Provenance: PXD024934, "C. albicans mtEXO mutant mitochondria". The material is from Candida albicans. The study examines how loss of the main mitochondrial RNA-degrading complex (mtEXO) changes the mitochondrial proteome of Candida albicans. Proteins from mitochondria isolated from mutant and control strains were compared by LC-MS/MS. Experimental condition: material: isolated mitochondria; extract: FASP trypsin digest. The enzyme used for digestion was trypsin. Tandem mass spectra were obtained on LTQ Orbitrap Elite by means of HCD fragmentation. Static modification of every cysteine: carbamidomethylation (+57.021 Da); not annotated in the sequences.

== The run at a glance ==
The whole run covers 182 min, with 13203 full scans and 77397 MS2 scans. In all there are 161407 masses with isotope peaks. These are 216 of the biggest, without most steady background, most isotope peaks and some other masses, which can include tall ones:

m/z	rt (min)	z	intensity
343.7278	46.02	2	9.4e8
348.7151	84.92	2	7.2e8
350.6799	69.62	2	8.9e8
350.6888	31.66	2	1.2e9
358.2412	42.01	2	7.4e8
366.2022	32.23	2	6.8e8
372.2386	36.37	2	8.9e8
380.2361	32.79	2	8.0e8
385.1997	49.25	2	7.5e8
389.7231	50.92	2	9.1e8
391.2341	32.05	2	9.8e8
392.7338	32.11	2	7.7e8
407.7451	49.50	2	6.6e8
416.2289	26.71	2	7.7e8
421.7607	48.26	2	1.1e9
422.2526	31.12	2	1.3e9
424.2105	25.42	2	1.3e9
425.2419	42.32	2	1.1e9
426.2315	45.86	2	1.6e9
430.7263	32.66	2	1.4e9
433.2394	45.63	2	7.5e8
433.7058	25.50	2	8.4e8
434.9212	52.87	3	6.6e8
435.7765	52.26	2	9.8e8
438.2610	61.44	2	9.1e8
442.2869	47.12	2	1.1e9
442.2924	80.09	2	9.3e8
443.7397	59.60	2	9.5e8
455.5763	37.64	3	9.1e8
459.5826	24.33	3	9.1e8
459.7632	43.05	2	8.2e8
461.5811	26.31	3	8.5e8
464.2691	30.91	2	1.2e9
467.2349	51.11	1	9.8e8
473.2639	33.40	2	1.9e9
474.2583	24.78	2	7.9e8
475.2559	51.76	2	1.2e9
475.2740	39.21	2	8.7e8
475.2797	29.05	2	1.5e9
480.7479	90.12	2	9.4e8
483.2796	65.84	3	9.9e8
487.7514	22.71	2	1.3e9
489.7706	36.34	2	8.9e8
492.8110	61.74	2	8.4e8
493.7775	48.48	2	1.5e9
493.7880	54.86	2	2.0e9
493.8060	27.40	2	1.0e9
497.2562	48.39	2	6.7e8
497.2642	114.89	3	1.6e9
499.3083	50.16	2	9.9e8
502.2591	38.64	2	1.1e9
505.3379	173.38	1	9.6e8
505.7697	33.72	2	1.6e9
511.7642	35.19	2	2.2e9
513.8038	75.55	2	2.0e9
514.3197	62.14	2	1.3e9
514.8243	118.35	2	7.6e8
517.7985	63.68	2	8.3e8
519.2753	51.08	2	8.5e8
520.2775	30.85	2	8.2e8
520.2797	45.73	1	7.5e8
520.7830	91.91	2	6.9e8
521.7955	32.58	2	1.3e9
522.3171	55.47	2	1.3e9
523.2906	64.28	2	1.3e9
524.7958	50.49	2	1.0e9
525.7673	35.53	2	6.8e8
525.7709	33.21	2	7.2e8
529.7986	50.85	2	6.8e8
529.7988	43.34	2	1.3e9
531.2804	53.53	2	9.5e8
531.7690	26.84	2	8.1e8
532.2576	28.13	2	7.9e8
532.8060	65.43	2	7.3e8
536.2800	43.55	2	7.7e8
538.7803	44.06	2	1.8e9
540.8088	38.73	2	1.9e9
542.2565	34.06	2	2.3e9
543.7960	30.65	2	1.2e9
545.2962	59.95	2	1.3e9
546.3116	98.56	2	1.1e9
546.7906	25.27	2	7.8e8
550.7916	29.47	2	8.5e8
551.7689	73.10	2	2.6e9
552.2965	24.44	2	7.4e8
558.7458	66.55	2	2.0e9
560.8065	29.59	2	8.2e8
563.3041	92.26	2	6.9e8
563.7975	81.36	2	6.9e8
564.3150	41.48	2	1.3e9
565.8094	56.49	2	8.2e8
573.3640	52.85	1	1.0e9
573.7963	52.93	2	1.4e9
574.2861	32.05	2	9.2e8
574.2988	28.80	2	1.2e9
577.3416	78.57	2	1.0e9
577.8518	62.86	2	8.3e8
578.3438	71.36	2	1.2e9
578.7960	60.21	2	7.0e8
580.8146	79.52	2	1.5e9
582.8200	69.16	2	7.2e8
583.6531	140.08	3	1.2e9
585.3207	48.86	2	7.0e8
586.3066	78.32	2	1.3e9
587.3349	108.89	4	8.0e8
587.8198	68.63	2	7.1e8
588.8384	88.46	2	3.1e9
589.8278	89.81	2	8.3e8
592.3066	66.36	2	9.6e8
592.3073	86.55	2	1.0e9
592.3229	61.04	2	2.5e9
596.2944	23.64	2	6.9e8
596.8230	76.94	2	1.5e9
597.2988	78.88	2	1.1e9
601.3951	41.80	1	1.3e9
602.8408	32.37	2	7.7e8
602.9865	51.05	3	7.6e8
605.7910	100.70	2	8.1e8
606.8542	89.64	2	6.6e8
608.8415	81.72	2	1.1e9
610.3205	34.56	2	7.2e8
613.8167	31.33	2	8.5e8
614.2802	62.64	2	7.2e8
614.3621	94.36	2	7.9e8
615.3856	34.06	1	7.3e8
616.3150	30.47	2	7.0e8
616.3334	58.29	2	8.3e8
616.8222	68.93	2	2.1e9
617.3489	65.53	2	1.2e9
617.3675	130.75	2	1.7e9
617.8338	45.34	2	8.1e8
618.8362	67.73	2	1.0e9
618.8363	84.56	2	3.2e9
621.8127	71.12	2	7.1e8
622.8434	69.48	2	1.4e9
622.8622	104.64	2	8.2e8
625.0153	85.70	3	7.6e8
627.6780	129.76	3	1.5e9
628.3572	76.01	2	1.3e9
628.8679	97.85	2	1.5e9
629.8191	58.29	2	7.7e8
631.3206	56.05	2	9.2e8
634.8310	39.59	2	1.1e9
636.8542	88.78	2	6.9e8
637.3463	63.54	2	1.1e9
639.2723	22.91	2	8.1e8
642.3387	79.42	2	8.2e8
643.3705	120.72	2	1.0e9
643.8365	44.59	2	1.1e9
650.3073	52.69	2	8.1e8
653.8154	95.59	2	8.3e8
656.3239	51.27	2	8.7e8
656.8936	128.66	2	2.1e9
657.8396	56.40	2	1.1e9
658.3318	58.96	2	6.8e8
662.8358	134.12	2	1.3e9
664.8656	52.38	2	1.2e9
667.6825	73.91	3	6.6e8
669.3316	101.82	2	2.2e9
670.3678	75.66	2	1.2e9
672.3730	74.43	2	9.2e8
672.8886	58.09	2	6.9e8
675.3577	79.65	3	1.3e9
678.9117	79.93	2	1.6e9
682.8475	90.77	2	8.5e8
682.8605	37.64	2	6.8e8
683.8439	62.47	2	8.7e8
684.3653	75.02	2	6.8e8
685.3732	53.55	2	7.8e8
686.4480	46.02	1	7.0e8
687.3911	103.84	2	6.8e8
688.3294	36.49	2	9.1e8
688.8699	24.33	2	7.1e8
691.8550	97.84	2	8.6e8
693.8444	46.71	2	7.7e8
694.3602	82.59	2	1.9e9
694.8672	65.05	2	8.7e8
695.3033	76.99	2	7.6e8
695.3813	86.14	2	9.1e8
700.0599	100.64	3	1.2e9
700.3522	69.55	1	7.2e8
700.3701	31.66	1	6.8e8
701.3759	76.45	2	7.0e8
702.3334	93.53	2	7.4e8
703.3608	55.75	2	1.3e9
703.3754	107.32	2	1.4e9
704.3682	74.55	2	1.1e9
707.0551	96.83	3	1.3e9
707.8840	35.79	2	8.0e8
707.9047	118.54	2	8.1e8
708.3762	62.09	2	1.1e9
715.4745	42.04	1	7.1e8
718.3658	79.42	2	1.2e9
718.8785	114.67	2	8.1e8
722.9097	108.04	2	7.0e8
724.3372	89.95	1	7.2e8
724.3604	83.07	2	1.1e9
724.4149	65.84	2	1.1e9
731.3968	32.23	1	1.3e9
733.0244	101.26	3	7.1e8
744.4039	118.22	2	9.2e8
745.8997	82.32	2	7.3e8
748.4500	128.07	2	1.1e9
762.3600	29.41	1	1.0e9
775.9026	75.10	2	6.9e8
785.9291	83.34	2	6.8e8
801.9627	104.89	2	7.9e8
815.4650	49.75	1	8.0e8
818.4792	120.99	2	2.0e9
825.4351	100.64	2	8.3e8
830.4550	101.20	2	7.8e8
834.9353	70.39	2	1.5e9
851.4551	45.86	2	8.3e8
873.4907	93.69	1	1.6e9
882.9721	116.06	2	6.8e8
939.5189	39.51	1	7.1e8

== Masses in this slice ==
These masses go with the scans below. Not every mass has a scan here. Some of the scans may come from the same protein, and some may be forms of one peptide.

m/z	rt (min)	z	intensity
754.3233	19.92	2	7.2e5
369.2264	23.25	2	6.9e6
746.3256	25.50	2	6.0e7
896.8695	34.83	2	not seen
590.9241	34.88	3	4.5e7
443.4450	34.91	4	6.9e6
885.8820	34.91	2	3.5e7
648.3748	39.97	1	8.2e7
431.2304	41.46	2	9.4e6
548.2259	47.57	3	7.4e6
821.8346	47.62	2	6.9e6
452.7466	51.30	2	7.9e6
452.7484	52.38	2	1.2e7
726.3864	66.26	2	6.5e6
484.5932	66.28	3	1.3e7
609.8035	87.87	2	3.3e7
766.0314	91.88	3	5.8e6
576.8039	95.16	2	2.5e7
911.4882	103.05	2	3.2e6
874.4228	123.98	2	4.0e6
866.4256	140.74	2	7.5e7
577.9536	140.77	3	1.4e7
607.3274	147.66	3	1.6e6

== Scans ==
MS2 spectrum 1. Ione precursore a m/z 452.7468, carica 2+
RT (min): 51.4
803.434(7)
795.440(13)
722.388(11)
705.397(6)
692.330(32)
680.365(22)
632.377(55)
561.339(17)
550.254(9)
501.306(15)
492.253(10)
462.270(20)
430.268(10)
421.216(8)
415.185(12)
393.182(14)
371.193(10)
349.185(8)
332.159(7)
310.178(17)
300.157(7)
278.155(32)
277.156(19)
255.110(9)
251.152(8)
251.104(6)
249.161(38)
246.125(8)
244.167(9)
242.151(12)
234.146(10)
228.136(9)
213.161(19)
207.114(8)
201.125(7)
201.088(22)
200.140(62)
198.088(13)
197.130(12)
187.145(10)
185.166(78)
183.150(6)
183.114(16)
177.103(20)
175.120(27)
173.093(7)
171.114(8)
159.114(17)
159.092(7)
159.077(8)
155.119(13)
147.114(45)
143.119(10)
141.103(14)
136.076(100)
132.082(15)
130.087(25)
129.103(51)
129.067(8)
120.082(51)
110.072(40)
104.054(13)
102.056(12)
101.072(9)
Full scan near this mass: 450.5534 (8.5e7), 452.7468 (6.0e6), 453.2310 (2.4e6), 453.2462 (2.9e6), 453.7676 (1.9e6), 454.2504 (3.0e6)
Ion assignments: imm(E) at 102.06, imm(M) at 104.05, y1-H2O at 129.10, y1-NH3 at 130.09, y1 at 147.11, a2 at 185.17, b2 at 213.16, y2 at 278.16, internal VAE at 300.16, y3 at 393.18, internal AEVD at 415.19, y4 at 492.25, y6 at 692.33
Candidate: LVAEVDMK
Probability correct: 99%

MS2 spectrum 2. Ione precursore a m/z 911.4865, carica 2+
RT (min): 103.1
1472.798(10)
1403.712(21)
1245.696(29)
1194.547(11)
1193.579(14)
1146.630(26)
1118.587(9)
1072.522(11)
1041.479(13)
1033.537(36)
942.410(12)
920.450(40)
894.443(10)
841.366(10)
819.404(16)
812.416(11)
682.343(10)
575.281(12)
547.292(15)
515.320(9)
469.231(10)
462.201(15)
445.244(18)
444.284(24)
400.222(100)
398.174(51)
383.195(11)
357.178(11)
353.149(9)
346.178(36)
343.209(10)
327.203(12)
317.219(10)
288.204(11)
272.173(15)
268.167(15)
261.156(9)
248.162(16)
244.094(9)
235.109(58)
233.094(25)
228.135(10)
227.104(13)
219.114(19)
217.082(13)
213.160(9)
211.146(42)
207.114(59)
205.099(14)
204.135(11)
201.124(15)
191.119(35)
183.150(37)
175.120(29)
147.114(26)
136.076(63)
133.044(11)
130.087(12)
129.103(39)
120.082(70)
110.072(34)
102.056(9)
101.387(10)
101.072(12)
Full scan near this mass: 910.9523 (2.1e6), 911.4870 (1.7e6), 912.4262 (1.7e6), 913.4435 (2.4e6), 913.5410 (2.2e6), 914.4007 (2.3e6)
Ion assignments: imm(E) at 102.06, imm(H) at 110.07, imm(F) at 120.08, y1-H2O at 129.10, y1-NH3 at 130.09, y1 at 147.11, a2 at 191.12, b2 at 219.11, internal GGI at 228.14, internal EGG at 244.09, y2 at 248.16, internal GGIV at 327.20, internal EGGI at 357.18, b5 at 462.20, a6 at 547.29, b6 at 575.28, y6 at 682.34, y7 at 819.40, y8 at 920.45, y9 at 1033.54, y10 at 1146.63, y11 at 1245.70
Candidate: AFEGGIVIITHSAEFTK selected as M+2
Probability correct: 99%

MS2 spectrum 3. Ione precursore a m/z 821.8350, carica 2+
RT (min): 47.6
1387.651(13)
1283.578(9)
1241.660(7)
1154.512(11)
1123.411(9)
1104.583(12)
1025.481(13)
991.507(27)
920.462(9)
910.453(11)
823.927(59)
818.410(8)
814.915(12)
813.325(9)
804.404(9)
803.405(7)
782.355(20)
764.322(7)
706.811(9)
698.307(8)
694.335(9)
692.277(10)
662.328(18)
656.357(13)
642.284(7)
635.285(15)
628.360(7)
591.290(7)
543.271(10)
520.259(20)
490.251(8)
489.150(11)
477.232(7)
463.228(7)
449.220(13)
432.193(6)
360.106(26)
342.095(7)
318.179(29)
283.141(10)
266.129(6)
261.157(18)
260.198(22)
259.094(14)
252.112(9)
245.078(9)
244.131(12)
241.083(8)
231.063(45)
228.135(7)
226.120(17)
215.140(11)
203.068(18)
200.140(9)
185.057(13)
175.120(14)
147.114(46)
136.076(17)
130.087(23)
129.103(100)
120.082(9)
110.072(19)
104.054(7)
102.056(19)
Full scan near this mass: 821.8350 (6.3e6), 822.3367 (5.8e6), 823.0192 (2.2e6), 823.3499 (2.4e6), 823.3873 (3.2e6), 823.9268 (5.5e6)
Ion assignments: imm(E) at 102.06, imm(M) at 104.05, imm(F) at 120.08, y1-H2O at 129.10, y1-NH3 at 130.09, y1 at 147.11, a2 at 203.07, b2 at 231.06, internal EE-H2O at 241.08, y2-NH3 at 244.13, internal DE at 245.08, internal EE at 259.09, y2 at 261.16, y3 at 318.18, b3-H2O at 342.10, b3 at 360.11, y4-NH3 at 432.19, y4 at 449.22, b4 at 489.15, y5 at 520.26, y6 at 635.29, y11(2+) at 642.28, y12(2+) at 706.81, y13(2+) at 764.32, y7 at 782.36, p-NH3(2+) at 813.33, y8 at 910.45, y9 at 1025.48, b9 at 1123.41, y10 at 1154.51
Candidate: DDEEEDKFDAMGNK
Probability correct: 99%

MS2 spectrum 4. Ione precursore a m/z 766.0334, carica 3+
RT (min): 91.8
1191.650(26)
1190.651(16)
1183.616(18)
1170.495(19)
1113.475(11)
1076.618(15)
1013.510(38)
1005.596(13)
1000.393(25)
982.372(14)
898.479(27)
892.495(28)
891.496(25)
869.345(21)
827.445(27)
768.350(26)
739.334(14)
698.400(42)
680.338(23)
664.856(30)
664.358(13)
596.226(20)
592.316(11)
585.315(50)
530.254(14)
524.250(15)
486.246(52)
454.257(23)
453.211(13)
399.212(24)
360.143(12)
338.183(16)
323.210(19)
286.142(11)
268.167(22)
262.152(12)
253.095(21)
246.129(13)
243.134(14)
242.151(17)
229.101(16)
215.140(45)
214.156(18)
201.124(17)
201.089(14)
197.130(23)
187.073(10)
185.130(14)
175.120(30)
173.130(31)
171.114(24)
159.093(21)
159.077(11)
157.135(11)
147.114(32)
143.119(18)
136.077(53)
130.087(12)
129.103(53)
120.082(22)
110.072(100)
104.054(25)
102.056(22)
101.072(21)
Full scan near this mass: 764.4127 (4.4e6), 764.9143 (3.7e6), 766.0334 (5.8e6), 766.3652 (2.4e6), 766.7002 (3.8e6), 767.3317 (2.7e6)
Ion assignments: a1 at 102.06, imm(M) at 104.05, imm(H) at 110.07, internal LG-CO at 143.12, internal DA-CO at 159.08, internal LG at 171.11, y1 at 175.12, internal DA at 187.07, internal AE at 201.09, a2 at 215.14, b2 at 243.13, y2 at 262.15, internal GLD at 286.14, y3 at 399.21, y4 at 486.25, y5 at 585.32, y11(2+) at 592.32, y6 at 698.40, y7 at 827.45, b7 at 869.35, y8 at 898.48, b8-H2O at 982.37, b8 at 1000.39, y9 at 1013.51, b9 at 1113.48, b10 at 1170.50, y11 at 1183.62
Candidate: EIEEHCAMLGLDAELVSHSR
Probability correct: 99%

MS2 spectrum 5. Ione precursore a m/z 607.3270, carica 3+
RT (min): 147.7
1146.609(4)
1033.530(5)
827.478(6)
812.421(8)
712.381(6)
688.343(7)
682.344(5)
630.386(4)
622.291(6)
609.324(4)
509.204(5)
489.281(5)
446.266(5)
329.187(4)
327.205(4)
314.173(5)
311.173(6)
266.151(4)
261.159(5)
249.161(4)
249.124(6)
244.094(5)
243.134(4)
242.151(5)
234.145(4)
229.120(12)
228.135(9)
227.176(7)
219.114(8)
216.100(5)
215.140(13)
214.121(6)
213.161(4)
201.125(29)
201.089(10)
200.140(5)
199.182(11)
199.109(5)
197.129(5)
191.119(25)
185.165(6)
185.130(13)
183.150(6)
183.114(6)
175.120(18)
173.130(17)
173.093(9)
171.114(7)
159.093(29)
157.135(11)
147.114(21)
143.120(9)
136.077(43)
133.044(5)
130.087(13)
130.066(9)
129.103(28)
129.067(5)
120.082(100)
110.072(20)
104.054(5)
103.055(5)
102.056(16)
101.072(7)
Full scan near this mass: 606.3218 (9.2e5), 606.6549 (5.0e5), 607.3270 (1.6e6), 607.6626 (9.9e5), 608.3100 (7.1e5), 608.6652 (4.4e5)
Ion assignments: imm(E) at 102.06, imm(H) at 110.07, imm(F) at 120.08, y1-H2O at 129.10, y1-NH3 at 130.09, y1 at 147.11, a2 at 191.12, b2 at 219.11, internal GGI at 228.14, internal EGG at 244.09, internal GGIV at 327.21, y6 at 682.34, y9 at 1033.53, y10 at 1146.61
Candidate: AFEGGIVIITHSAEFTK
Probability correct: 90%

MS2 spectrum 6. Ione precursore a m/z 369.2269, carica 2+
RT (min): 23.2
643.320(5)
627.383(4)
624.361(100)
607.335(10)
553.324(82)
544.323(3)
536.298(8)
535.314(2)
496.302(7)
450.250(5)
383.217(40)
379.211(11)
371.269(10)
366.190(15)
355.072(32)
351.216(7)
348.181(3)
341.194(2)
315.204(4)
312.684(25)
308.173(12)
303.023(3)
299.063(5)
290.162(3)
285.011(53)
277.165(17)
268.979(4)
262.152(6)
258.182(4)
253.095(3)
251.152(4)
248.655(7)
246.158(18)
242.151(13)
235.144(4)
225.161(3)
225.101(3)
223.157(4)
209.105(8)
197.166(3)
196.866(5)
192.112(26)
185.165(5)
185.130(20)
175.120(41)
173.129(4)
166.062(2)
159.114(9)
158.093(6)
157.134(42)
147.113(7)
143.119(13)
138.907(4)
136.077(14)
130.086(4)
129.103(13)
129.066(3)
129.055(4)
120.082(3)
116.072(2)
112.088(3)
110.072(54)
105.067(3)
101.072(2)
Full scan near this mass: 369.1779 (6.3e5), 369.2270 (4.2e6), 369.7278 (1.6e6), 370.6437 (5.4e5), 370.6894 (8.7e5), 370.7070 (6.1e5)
Ion assignments: internal AG-CO at 101.07, imm(H) at 110.07, imm(R-NH3) at 112.09, internal AG at 129.07, a2 at 157.13, y1-NH3 at 158.09, y1 at 175.12, b2 at 185.13, internal HA at 209.11, internal IH-CO at 223.16, b3 at 242.15, y2 at 246.16, y4(2+) at 248.66, internal IH at 251.15, y5(2+) at 277.17, internal GIH at 308.17, y6(2+) at 312.68, y3-NH3 at 366.19, internal AGIH at 379.21, y3 at 383.22, y4 at 496.30, y5-NH3 at 536.30, y5 at 553.32, y6-NH3 at 607.34, y6 at 624.36
Candidate: IAGIHAR
Probability correct: 99%

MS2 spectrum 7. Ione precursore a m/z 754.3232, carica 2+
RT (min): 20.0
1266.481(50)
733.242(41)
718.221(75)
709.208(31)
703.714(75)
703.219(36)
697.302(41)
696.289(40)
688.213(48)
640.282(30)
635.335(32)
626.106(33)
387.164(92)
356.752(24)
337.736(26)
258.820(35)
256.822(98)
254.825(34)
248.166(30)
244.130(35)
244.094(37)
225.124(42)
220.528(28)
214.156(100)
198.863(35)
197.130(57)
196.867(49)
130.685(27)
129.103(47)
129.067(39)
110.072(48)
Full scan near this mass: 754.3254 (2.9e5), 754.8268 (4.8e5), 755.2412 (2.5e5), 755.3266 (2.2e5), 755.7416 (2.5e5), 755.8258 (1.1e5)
Ion assignments: y1-H2O at 129.10, a2 at 214.16, b2-NH3 at 225.12, y2-NH3 at 244.13, y10 at 1266.48
Candidate: QINEEDEQNM[Oxidation]NK
Probability correct: 60%

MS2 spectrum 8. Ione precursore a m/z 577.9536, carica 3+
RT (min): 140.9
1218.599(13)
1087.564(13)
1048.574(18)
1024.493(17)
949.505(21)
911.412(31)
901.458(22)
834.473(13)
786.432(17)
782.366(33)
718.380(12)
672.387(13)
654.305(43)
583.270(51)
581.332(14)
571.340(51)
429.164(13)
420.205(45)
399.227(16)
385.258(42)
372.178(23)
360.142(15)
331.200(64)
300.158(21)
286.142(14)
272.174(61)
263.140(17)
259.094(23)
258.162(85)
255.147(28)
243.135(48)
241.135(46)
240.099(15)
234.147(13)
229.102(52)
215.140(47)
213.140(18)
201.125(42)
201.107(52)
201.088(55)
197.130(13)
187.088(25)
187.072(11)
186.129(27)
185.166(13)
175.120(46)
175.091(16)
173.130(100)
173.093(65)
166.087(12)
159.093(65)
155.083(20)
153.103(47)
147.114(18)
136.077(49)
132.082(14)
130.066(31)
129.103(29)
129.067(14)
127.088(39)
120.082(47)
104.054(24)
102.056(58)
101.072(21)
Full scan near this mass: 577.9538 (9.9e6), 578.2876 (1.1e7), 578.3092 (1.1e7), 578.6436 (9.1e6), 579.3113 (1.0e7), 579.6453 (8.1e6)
Ion assignments: imm(M) at 104.05, imm(W) at 159.09, y1 at 175.12, y2-NH3 at 255.15, a2 at 258.16, y2 at 272.17, internal PMM at 360.14, y3 at 385.26, y4 at 571.34, y5 at 672.39, y6 at 786.43, y7 at 901.46, y9 at 1087.56, y10 at 1218.60
Candidate: WVPMMSVDNTWLPR
Probability correct: 99%
Further peaks fit a co-eluting peptide: AELEEIVDFLKDPSK, 3+, precursor 578.31. Ions: y1 at 147.11, b2 at 201.09, y2 at 234.15, y3 at 331.20, y7 at 834.47, y8 at 949.51, y9 at 1048.57

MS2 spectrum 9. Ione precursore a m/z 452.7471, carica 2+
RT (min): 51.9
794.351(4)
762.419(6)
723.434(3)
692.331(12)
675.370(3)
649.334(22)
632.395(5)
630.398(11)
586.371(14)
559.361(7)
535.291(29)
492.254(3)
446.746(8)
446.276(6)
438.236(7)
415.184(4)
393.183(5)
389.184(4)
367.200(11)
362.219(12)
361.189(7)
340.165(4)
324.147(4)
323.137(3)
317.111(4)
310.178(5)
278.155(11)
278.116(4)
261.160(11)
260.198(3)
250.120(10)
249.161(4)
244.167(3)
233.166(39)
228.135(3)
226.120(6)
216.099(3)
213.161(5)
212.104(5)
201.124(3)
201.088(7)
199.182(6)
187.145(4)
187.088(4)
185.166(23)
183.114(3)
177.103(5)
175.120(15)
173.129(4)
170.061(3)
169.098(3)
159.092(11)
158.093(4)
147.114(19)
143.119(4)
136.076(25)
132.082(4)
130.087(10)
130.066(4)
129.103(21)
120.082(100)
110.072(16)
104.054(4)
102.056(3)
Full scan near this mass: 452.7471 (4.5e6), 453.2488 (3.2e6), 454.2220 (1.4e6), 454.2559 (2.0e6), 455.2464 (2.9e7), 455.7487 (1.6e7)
The same precursor as scan 1. Shared peaks include scan 1's b2, y1, y2, y3, y4 and y6.
Ion assignments: imm(E) at 102.06, imm(M) at 104.05, y1-H2O at 129.10, y1-NH3 at 130.09, y1 at 147.11, a2 at 185.17, b2 at 213.16, y2 at 278.16, y3 at 393.18, y4 at 492.25, y6 at 692.33
Candidate: LVAEVDMK
Probability correct: 90%

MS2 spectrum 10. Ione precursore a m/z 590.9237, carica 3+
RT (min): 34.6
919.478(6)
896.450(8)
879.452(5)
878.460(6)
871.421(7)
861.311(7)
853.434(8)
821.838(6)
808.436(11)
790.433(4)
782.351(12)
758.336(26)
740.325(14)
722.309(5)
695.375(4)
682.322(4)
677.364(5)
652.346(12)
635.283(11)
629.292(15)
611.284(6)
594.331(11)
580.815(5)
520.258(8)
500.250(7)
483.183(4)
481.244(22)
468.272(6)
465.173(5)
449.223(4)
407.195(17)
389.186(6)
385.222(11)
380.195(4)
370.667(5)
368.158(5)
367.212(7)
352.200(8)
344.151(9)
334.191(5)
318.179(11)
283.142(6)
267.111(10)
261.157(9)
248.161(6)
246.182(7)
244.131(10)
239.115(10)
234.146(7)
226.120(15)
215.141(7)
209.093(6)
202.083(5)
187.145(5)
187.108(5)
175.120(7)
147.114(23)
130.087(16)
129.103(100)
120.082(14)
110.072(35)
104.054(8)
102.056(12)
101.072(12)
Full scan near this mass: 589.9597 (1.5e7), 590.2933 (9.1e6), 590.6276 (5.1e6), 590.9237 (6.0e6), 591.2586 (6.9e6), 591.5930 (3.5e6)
Relative to scan 3, the neutral mass is about 128.09 Da heavier. Shared peaks include scan 3's y1, y2, y3, y4, y5, y6 and y7.
Ion assignments: imm(E) at 102.06, imm(M) at 104.05, imm(F) at 120.08, y1-H2O at 129.10, y1-NH3 at 130.09, y1 at 147.11, b2-H2O at 226.12, b2 at 244.13, y2 at 261.16, y3 at 318.18, y4 at 449.22, y5 at 520.26, y6 at 635.28, y7 at 782.35, y14(2+) at 821.84, b7 at 861.31
Candidate: KDDEEEDKFDAMGNK
Probability correct: 99%
Further peaks fit a co-eluting peptide: LTHEITSNIEEDHTK, 3+, precursor 589.63. Ions: b2 at 215.14, y2 at 248.16, b3 at 352.20, y3 at 385.22, b4 at 481.24, y4 at 500.25, b5 at 594.33, y5 at 629.29, b6 at 695.38, y6 at 758.34, y7 at 871.42, b8 at 896.45

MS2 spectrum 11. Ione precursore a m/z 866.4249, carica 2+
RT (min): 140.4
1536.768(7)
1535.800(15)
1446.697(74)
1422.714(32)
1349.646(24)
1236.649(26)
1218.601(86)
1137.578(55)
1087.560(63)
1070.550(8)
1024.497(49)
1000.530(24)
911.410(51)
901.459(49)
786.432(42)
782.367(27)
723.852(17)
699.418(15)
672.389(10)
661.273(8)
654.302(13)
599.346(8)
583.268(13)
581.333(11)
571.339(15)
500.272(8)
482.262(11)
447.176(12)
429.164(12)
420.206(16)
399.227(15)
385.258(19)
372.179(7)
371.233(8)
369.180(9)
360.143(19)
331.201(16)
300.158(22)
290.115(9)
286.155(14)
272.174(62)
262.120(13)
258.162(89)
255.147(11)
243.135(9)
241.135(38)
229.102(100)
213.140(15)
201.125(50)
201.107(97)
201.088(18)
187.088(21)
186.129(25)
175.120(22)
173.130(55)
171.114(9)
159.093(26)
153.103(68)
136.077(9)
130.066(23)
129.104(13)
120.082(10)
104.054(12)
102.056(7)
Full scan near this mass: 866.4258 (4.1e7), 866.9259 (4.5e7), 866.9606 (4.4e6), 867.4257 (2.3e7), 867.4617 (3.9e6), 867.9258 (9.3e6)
Same neutral mass as scan 8, at another charge and at about the same time. Shared peaks include that scan's y2, y3, y4, y5, y6, y7, y9 and y10.
Ion assignments: imm(M) at 104.05, imm(W) at 159.09, y1 at 175.12, y2-NH3 at 255.15, a2 at 258.16, y2 at 272.17, b2 at 286.16, internal PMM at 360.14, y3 at 385.26, internal PMMS at 447.18, y4 at 571.34, internal PMMSVD at 661.27, y5 at 672.39, y12(2+) at 723.85, y6 at 786.43, y7 at 901.46, y8 at 1000.53, y9 at 1087.56, y10 at 1218.60, y11 at 1349.65, y12 at 1446.70
Candidate: WVPMMSVDNTWLPR
Probability correct: 99%

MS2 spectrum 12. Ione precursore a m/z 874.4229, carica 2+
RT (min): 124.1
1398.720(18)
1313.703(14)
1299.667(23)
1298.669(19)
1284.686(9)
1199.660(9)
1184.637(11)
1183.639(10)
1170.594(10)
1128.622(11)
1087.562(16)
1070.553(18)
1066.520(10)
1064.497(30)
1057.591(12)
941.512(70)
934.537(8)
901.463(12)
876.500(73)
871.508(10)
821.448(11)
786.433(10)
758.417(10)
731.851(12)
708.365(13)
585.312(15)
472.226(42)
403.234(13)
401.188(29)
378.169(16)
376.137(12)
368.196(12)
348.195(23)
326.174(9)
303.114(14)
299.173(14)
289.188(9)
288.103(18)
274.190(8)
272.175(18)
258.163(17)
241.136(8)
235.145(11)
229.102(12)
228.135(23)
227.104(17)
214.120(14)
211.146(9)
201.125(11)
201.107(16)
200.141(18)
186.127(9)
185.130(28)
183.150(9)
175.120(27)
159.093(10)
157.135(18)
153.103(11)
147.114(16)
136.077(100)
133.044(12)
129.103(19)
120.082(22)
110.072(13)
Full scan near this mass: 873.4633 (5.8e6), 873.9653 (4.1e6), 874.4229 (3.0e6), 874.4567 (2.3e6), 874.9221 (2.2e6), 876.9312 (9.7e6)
Ion assignments: imm(W) at 159.09, y1 at 175.12, a2 at 258.16, y2 at 272.18, y12(2+) at 731.85, y6 at 786.43, y7 at 901.46, y9 at 1087.56, y10-CH4SO at 1170.59
Candidate: WVPMM[Oxidation]SVDNTWLPR
Probability correct: 45%
Not ruled out: WVPM[Oxidation]MSVDNTWLPR - 45%

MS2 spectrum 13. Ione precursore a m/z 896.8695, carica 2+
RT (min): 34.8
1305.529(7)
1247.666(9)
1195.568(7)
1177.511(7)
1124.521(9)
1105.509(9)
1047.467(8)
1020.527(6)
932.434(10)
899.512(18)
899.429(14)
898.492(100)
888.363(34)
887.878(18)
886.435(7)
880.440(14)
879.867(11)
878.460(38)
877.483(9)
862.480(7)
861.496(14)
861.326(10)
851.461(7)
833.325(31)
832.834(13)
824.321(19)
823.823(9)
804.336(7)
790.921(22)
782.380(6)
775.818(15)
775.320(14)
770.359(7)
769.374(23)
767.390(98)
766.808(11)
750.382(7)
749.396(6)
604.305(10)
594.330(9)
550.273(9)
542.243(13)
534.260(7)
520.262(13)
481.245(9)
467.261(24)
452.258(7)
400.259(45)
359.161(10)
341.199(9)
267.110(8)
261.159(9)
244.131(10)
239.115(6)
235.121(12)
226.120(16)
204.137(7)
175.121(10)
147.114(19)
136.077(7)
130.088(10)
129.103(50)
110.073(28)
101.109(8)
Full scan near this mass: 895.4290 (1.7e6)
Compared with scan 10, this peptide measures about 21.98 Da heavier. The peaks in common include that scan's b2, b7, y1, y2 and y5. Shifted by that mass, divided by the ion's charge: scan 10's y7 to 804.34, y14(2+) to 832.83.
Ion assignments: a1 at 101.11, y1-H2O at 129.10, y1-NH3 at 130.09, y1 at 147.11, b2-H2O at 226.12, b2 at 244.13, y2 at 261.16, b3 at 359.16, y5 at 520.26, b13(2+) at 766.81, y13(2+) at 775.32, y13(2+) 13C at 775.82, y7 at 804.34, b14(2+) at 823.82, y14-NH3(2+) at 824.32, y14(2+) at 832.83, a7 at 833.33, b7 at 861.33, p-H2O(2+) at 887.88, p-NH3(2+) at 888.36, y8 at 932.43, y9 at 1047.47, y11 at 1305.53
Candidate: KDDEEEDKFDAMGNK and a sodium ion in place of a proton (+21.982 Da), position not fixed by the fragments
Probability correct: 90%

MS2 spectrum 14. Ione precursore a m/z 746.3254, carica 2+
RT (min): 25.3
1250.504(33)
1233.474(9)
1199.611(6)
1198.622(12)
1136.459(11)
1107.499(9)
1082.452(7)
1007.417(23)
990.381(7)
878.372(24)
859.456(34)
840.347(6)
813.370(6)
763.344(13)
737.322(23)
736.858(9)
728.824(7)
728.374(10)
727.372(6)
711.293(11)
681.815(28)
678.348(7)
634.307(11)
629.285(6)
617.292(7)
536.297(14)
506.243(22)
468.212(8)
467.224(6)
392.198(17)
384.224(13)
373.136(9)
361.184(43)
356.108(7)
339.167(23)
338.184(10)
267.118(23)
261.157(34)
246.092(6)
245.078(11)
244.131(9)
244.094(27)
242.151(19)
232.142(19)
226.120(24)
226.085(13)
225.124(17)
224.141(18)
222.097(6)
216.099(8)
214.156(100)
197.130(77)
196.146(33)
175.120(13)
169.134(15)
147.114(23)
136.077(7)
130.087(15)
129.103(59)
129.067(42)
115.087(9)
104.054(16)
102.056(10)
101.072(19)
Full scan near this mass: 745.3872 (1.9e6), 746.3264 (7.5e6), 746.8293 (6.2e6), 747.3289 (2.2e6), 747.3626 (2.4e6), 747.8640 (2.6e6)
Ion assignments: a1 at 101.07, imm(E) at 102.06, imm(M) at 104.05, y1-H2O at 129.10, y1-NH3 at 130.09, y1 at 147.11, a2 at 214.16, internal NE-CO at 216.10, b2-H2O at 224.14, b2-NH3 at 225.12, internal NE-H2O at 226.09, b2 at 242.15, internal NE at 244.09, y2-NH3 at 244.13, internal ED at 245.08, internal NM at 246.09, y2 at 261.16, b3-H2O at 338.18, b3-NH3 at 339.17, internal NEE at 373.14, y3 at 392.20, b4-H2O at 467.22, b4-NH3 at 468.21, y4 at 506.24, y5 at 634.31, b6-H2O at 711.29, p-H2O(2+) at 737.32, y6 at 763.34, b7-H2O at 840.35, y7 at 878.37, y8-NH3 at 990.38, y8 at 1007.42, b9-H2O at 1082.45, y9 at 1136.46, y10-NH3 at 1233.47, y10 at 1250.50
Candidate: QINEEDEQNMNK
Probability correct: 99%

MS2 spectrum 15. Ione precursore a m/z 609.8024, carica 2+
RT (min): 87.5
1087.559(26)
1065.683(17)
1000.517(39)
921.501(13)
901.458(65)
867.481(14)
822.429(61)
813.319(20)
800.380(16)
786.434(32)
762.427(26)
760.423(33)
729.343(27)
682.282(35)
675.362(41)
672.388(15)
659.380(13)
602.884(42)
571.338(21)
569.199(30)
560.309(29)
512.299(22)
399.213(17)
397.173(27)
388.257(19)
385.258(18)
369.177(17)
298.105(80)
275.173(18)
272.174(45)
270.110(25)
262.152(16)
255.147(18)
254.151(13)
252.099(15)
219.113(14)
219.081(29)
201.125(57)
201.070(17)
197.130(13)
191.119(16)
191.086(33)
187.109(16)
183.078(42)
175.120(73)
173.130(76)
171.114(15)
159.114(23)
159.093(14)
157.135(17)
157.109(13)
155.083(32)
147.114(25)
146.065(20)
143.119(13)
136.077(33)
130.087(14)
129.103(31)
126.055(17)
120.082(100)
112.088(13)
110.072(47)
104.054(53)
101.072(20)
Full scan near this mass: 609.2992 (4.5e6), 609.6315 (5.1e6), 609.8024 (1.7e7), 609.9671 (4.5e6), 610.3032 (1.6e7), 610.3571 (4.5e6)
Relative to scan 11, the neutral mass is about 513.24 Da lighter. Shared peaks include that scan's y1, y2, y3, y4, y5, y6, y7 and y9.
Ion assignments: imm(M) at 104.05, imm(R-NH3) at 112.09, y1-H2O at 157.11, imm(W) at 159.09, y1 at 175.12, a2 at 191.09, b2-H2O at 201.07, b2 at 219.08, y2-NH3 at 255.15, y2 at 272.17, y3 at 385.26, y4 at 571.34, y5 at 672.39, y6 at 786.43, y7 at 901.46, y9 at 1087.56
Candidate: MSVDNTWLPR
Probability correct: 99%

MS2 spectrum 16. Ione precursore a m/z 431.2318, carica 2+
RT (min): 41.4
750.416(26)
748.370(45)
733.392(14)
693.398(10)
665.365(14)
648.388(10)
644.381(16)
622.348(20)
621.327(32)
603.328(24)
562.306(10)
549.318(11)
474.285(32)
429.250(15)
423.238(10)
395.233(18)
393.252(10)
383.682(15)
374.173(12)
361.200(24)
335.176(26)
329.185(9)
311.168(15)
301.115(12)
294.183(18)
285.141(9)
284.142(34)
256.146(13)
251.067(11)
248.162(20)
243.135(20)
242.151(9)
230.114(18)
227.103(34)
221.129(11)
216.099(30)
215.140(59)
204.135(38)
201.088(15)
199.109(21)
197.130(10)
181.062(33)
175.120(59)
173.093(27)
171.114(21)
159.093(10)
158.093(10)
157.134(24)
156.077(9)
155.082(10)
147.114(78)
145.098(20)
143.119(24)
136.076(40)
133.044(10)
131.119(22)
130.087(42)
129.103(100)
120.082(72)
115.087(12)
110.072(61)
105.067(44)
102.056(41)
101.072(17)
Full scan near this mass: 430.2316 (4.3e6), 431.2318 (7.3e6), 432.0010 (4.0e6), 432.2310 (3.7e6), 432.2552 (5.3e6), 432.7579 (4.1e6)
Ion assignments: imm(E) at 102.06, y1-H2O at 129.10, y1-NH3 at 130.09, a2 at 143.12, y1 at 147.11, b2 at 171.11, y3 at 335.18, y5 at 562.31, y7 at 748.37
Candidate: LGENIGMK
Probability correct: 98%

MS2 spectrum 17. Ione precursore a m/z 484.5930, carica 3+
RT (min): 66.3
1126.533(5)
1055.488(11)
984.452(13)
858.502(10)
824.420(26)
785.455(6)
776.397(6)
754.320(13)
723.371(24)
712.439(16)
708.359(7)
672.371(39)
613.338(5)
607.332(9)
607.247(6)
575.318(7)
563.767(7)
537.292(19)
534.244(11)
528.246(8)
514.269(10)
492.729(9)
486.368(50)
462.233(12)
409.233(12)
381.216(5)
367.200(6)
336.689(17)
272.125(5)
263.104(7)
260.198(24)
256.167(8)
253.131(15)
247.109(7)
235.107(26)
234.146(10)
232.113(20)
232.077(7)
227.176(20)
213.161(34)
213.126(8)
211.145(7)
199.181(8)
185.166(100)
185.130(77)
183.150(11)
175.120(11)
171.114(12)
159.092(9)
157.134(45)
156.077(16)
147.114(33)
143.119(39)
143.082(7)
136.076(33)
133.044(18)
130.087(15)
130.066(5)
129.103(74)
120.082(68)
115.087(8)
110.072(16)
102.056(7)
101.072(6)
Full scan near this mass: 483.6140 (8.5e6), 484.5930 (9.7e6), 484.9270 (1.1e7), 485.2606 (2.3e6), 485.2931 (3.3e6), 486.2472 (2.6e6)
Ion assignments: imm(Q) at 101.07, imm(H) at 110.07, imm(C(cam)) at 133.04, y1 at 156.08, imm(W) at 159.09, a2 at 185.17, b2 at 213.16, y2 at 253.13, internal LAA at 256.17, y3 at 409.23, y7(2+) at 492.73, y8(2+) at 528.25, y4 at 537.29, y9(2+) at 563.77, y5 at 723.37, y6 at 824.42, y7 at 984.45, y8 at 1055.49, y9 at 1126.53
Candidate: LVLAACTWQRPH
Probability correct: 99%

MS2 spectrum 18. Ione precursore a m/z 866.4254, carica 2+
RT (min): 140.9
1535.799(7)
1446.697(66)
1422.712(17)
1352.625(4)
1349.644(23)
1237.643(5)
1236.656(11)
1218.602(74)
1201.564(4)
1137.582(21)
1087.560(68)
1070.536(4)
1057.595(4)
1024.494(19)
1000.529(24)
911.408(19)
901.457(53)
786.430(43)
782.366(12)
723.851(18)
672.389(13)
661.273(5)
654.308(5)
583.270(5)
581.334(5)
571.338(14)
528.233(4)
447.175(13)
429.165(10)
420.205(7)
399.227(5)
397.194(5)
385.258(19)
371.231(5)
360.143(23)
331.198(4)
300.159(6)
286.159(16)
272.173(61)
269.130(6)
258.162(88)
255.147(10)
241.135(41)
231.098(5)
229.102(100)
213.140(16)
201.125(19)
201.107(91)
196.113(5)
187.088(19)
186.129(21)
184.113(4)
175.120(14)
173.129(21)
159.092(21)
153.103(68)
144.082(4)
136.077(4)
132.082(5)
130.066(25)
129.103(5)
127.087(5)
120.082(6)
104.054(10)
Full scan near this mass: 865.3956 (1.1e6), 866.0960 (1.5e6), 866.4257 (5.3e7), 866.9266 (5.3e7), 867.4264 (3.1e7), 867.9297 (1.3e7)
The same precursor as scan 11. The peaks in common include that scan's y6, y7, y8, y9, y10, y11, y12 and y12(2+).
Ion assignments: imm(M) at 104.05, imm(W) at 159.09, y1 at 175.12, internal PM-CO at 201.11, internal PM at 229.10, y2-NH3 at 255.15, a2 at 258.16, y2 at 272.17, b2 at 286.16, internal PMM at 360.14, y3 at 385.26, internal PMMS at 447.18, y4 at 571.34, internal PMMSVD at 661.27, y5 at 672.39, y12(2+) at 723.85, y6 at 786.43, y7 at 901.46, y8 at 1000.53, y9-NH3 at 1070.54, y9 at 1087.56, y10-NH3 at 1201.56, y10 at 1218.60, y11 at 1349.64, y12 at 1446.70
Candidate: WVPMMSVDNTWLPR
Probability correct: 99%

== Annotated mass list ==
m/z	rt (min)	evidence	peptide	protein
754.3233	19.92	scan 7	QINEEDEQNM[Oxidation]NK (uncertain)	CEF3, if the peptide is right
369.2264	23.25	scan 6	IAGIHAR	CEF3
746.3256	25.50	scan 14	QINEEDEQNMNK	CEF3
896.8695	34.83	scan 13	KDDEEEDKFDAMGNK, carrying a sodium ion in place of a proton (+21.982 Da) at an undetermined site	CEF3
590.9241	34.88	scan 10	KDDEEEDKFDAMGNK	CEF3
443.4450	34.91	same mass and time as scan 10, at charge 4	KDDEEEDKFDAMGNK	CEF3
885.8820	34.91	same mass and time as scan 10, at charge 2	KDDEEEDKFDAMGNK	CEF3
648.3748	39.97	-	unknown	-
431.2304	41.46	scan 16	LGENIGMK	CEF3
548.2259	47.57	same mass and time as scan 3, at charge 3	DDEEEDKFDAMGNK	CEF3
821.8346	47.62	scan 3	DDEEEDKFDAMGNK	CEF3
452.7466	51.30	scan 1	LVAEVDMK	CEF3
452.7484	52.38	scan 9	LVAEVDMK	CEF3
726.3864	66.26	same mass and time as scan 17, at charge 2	LVLAACTWQRPH	CEF3
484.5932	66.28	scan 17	LVLAACTWQRPH	CEF3
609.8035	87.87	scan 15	MSVDNTWLPR	CEF3
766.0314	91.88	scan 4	EIEEHCAMLGLDAELVSHSR	CEF3
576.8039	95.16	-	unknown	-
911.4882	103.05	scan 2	AFEGGIVIITHSAEFTK selected as M+2	CEF3
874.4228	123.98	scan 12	WVPMM[Oxidation]SVDNTWLPR (site uncertain)	CEF3
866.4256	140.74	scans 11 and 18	WVPMMSVDNTWLPR	CEF3
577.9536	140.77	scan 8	WVPMMSVDNTWLPR	CEF3
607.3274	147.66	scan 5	AFEGGIVIITHSAEFTK	CEF3

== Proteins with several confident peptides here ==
- Scans 1, 2, 3, 4, 5, 6, 8, 9, 10, 11, 12, 13, 14, 15, 16, 17 and 18: 11 peptides of Elongation factor 3 (CEF3, P25997). These scans cover residues 780-791, 802-808, 823-830, 834-847, 857-864, 879-898, 910-921, 946-962 and 996-1010 of its 1050 residues. Scan 7 may belong here too.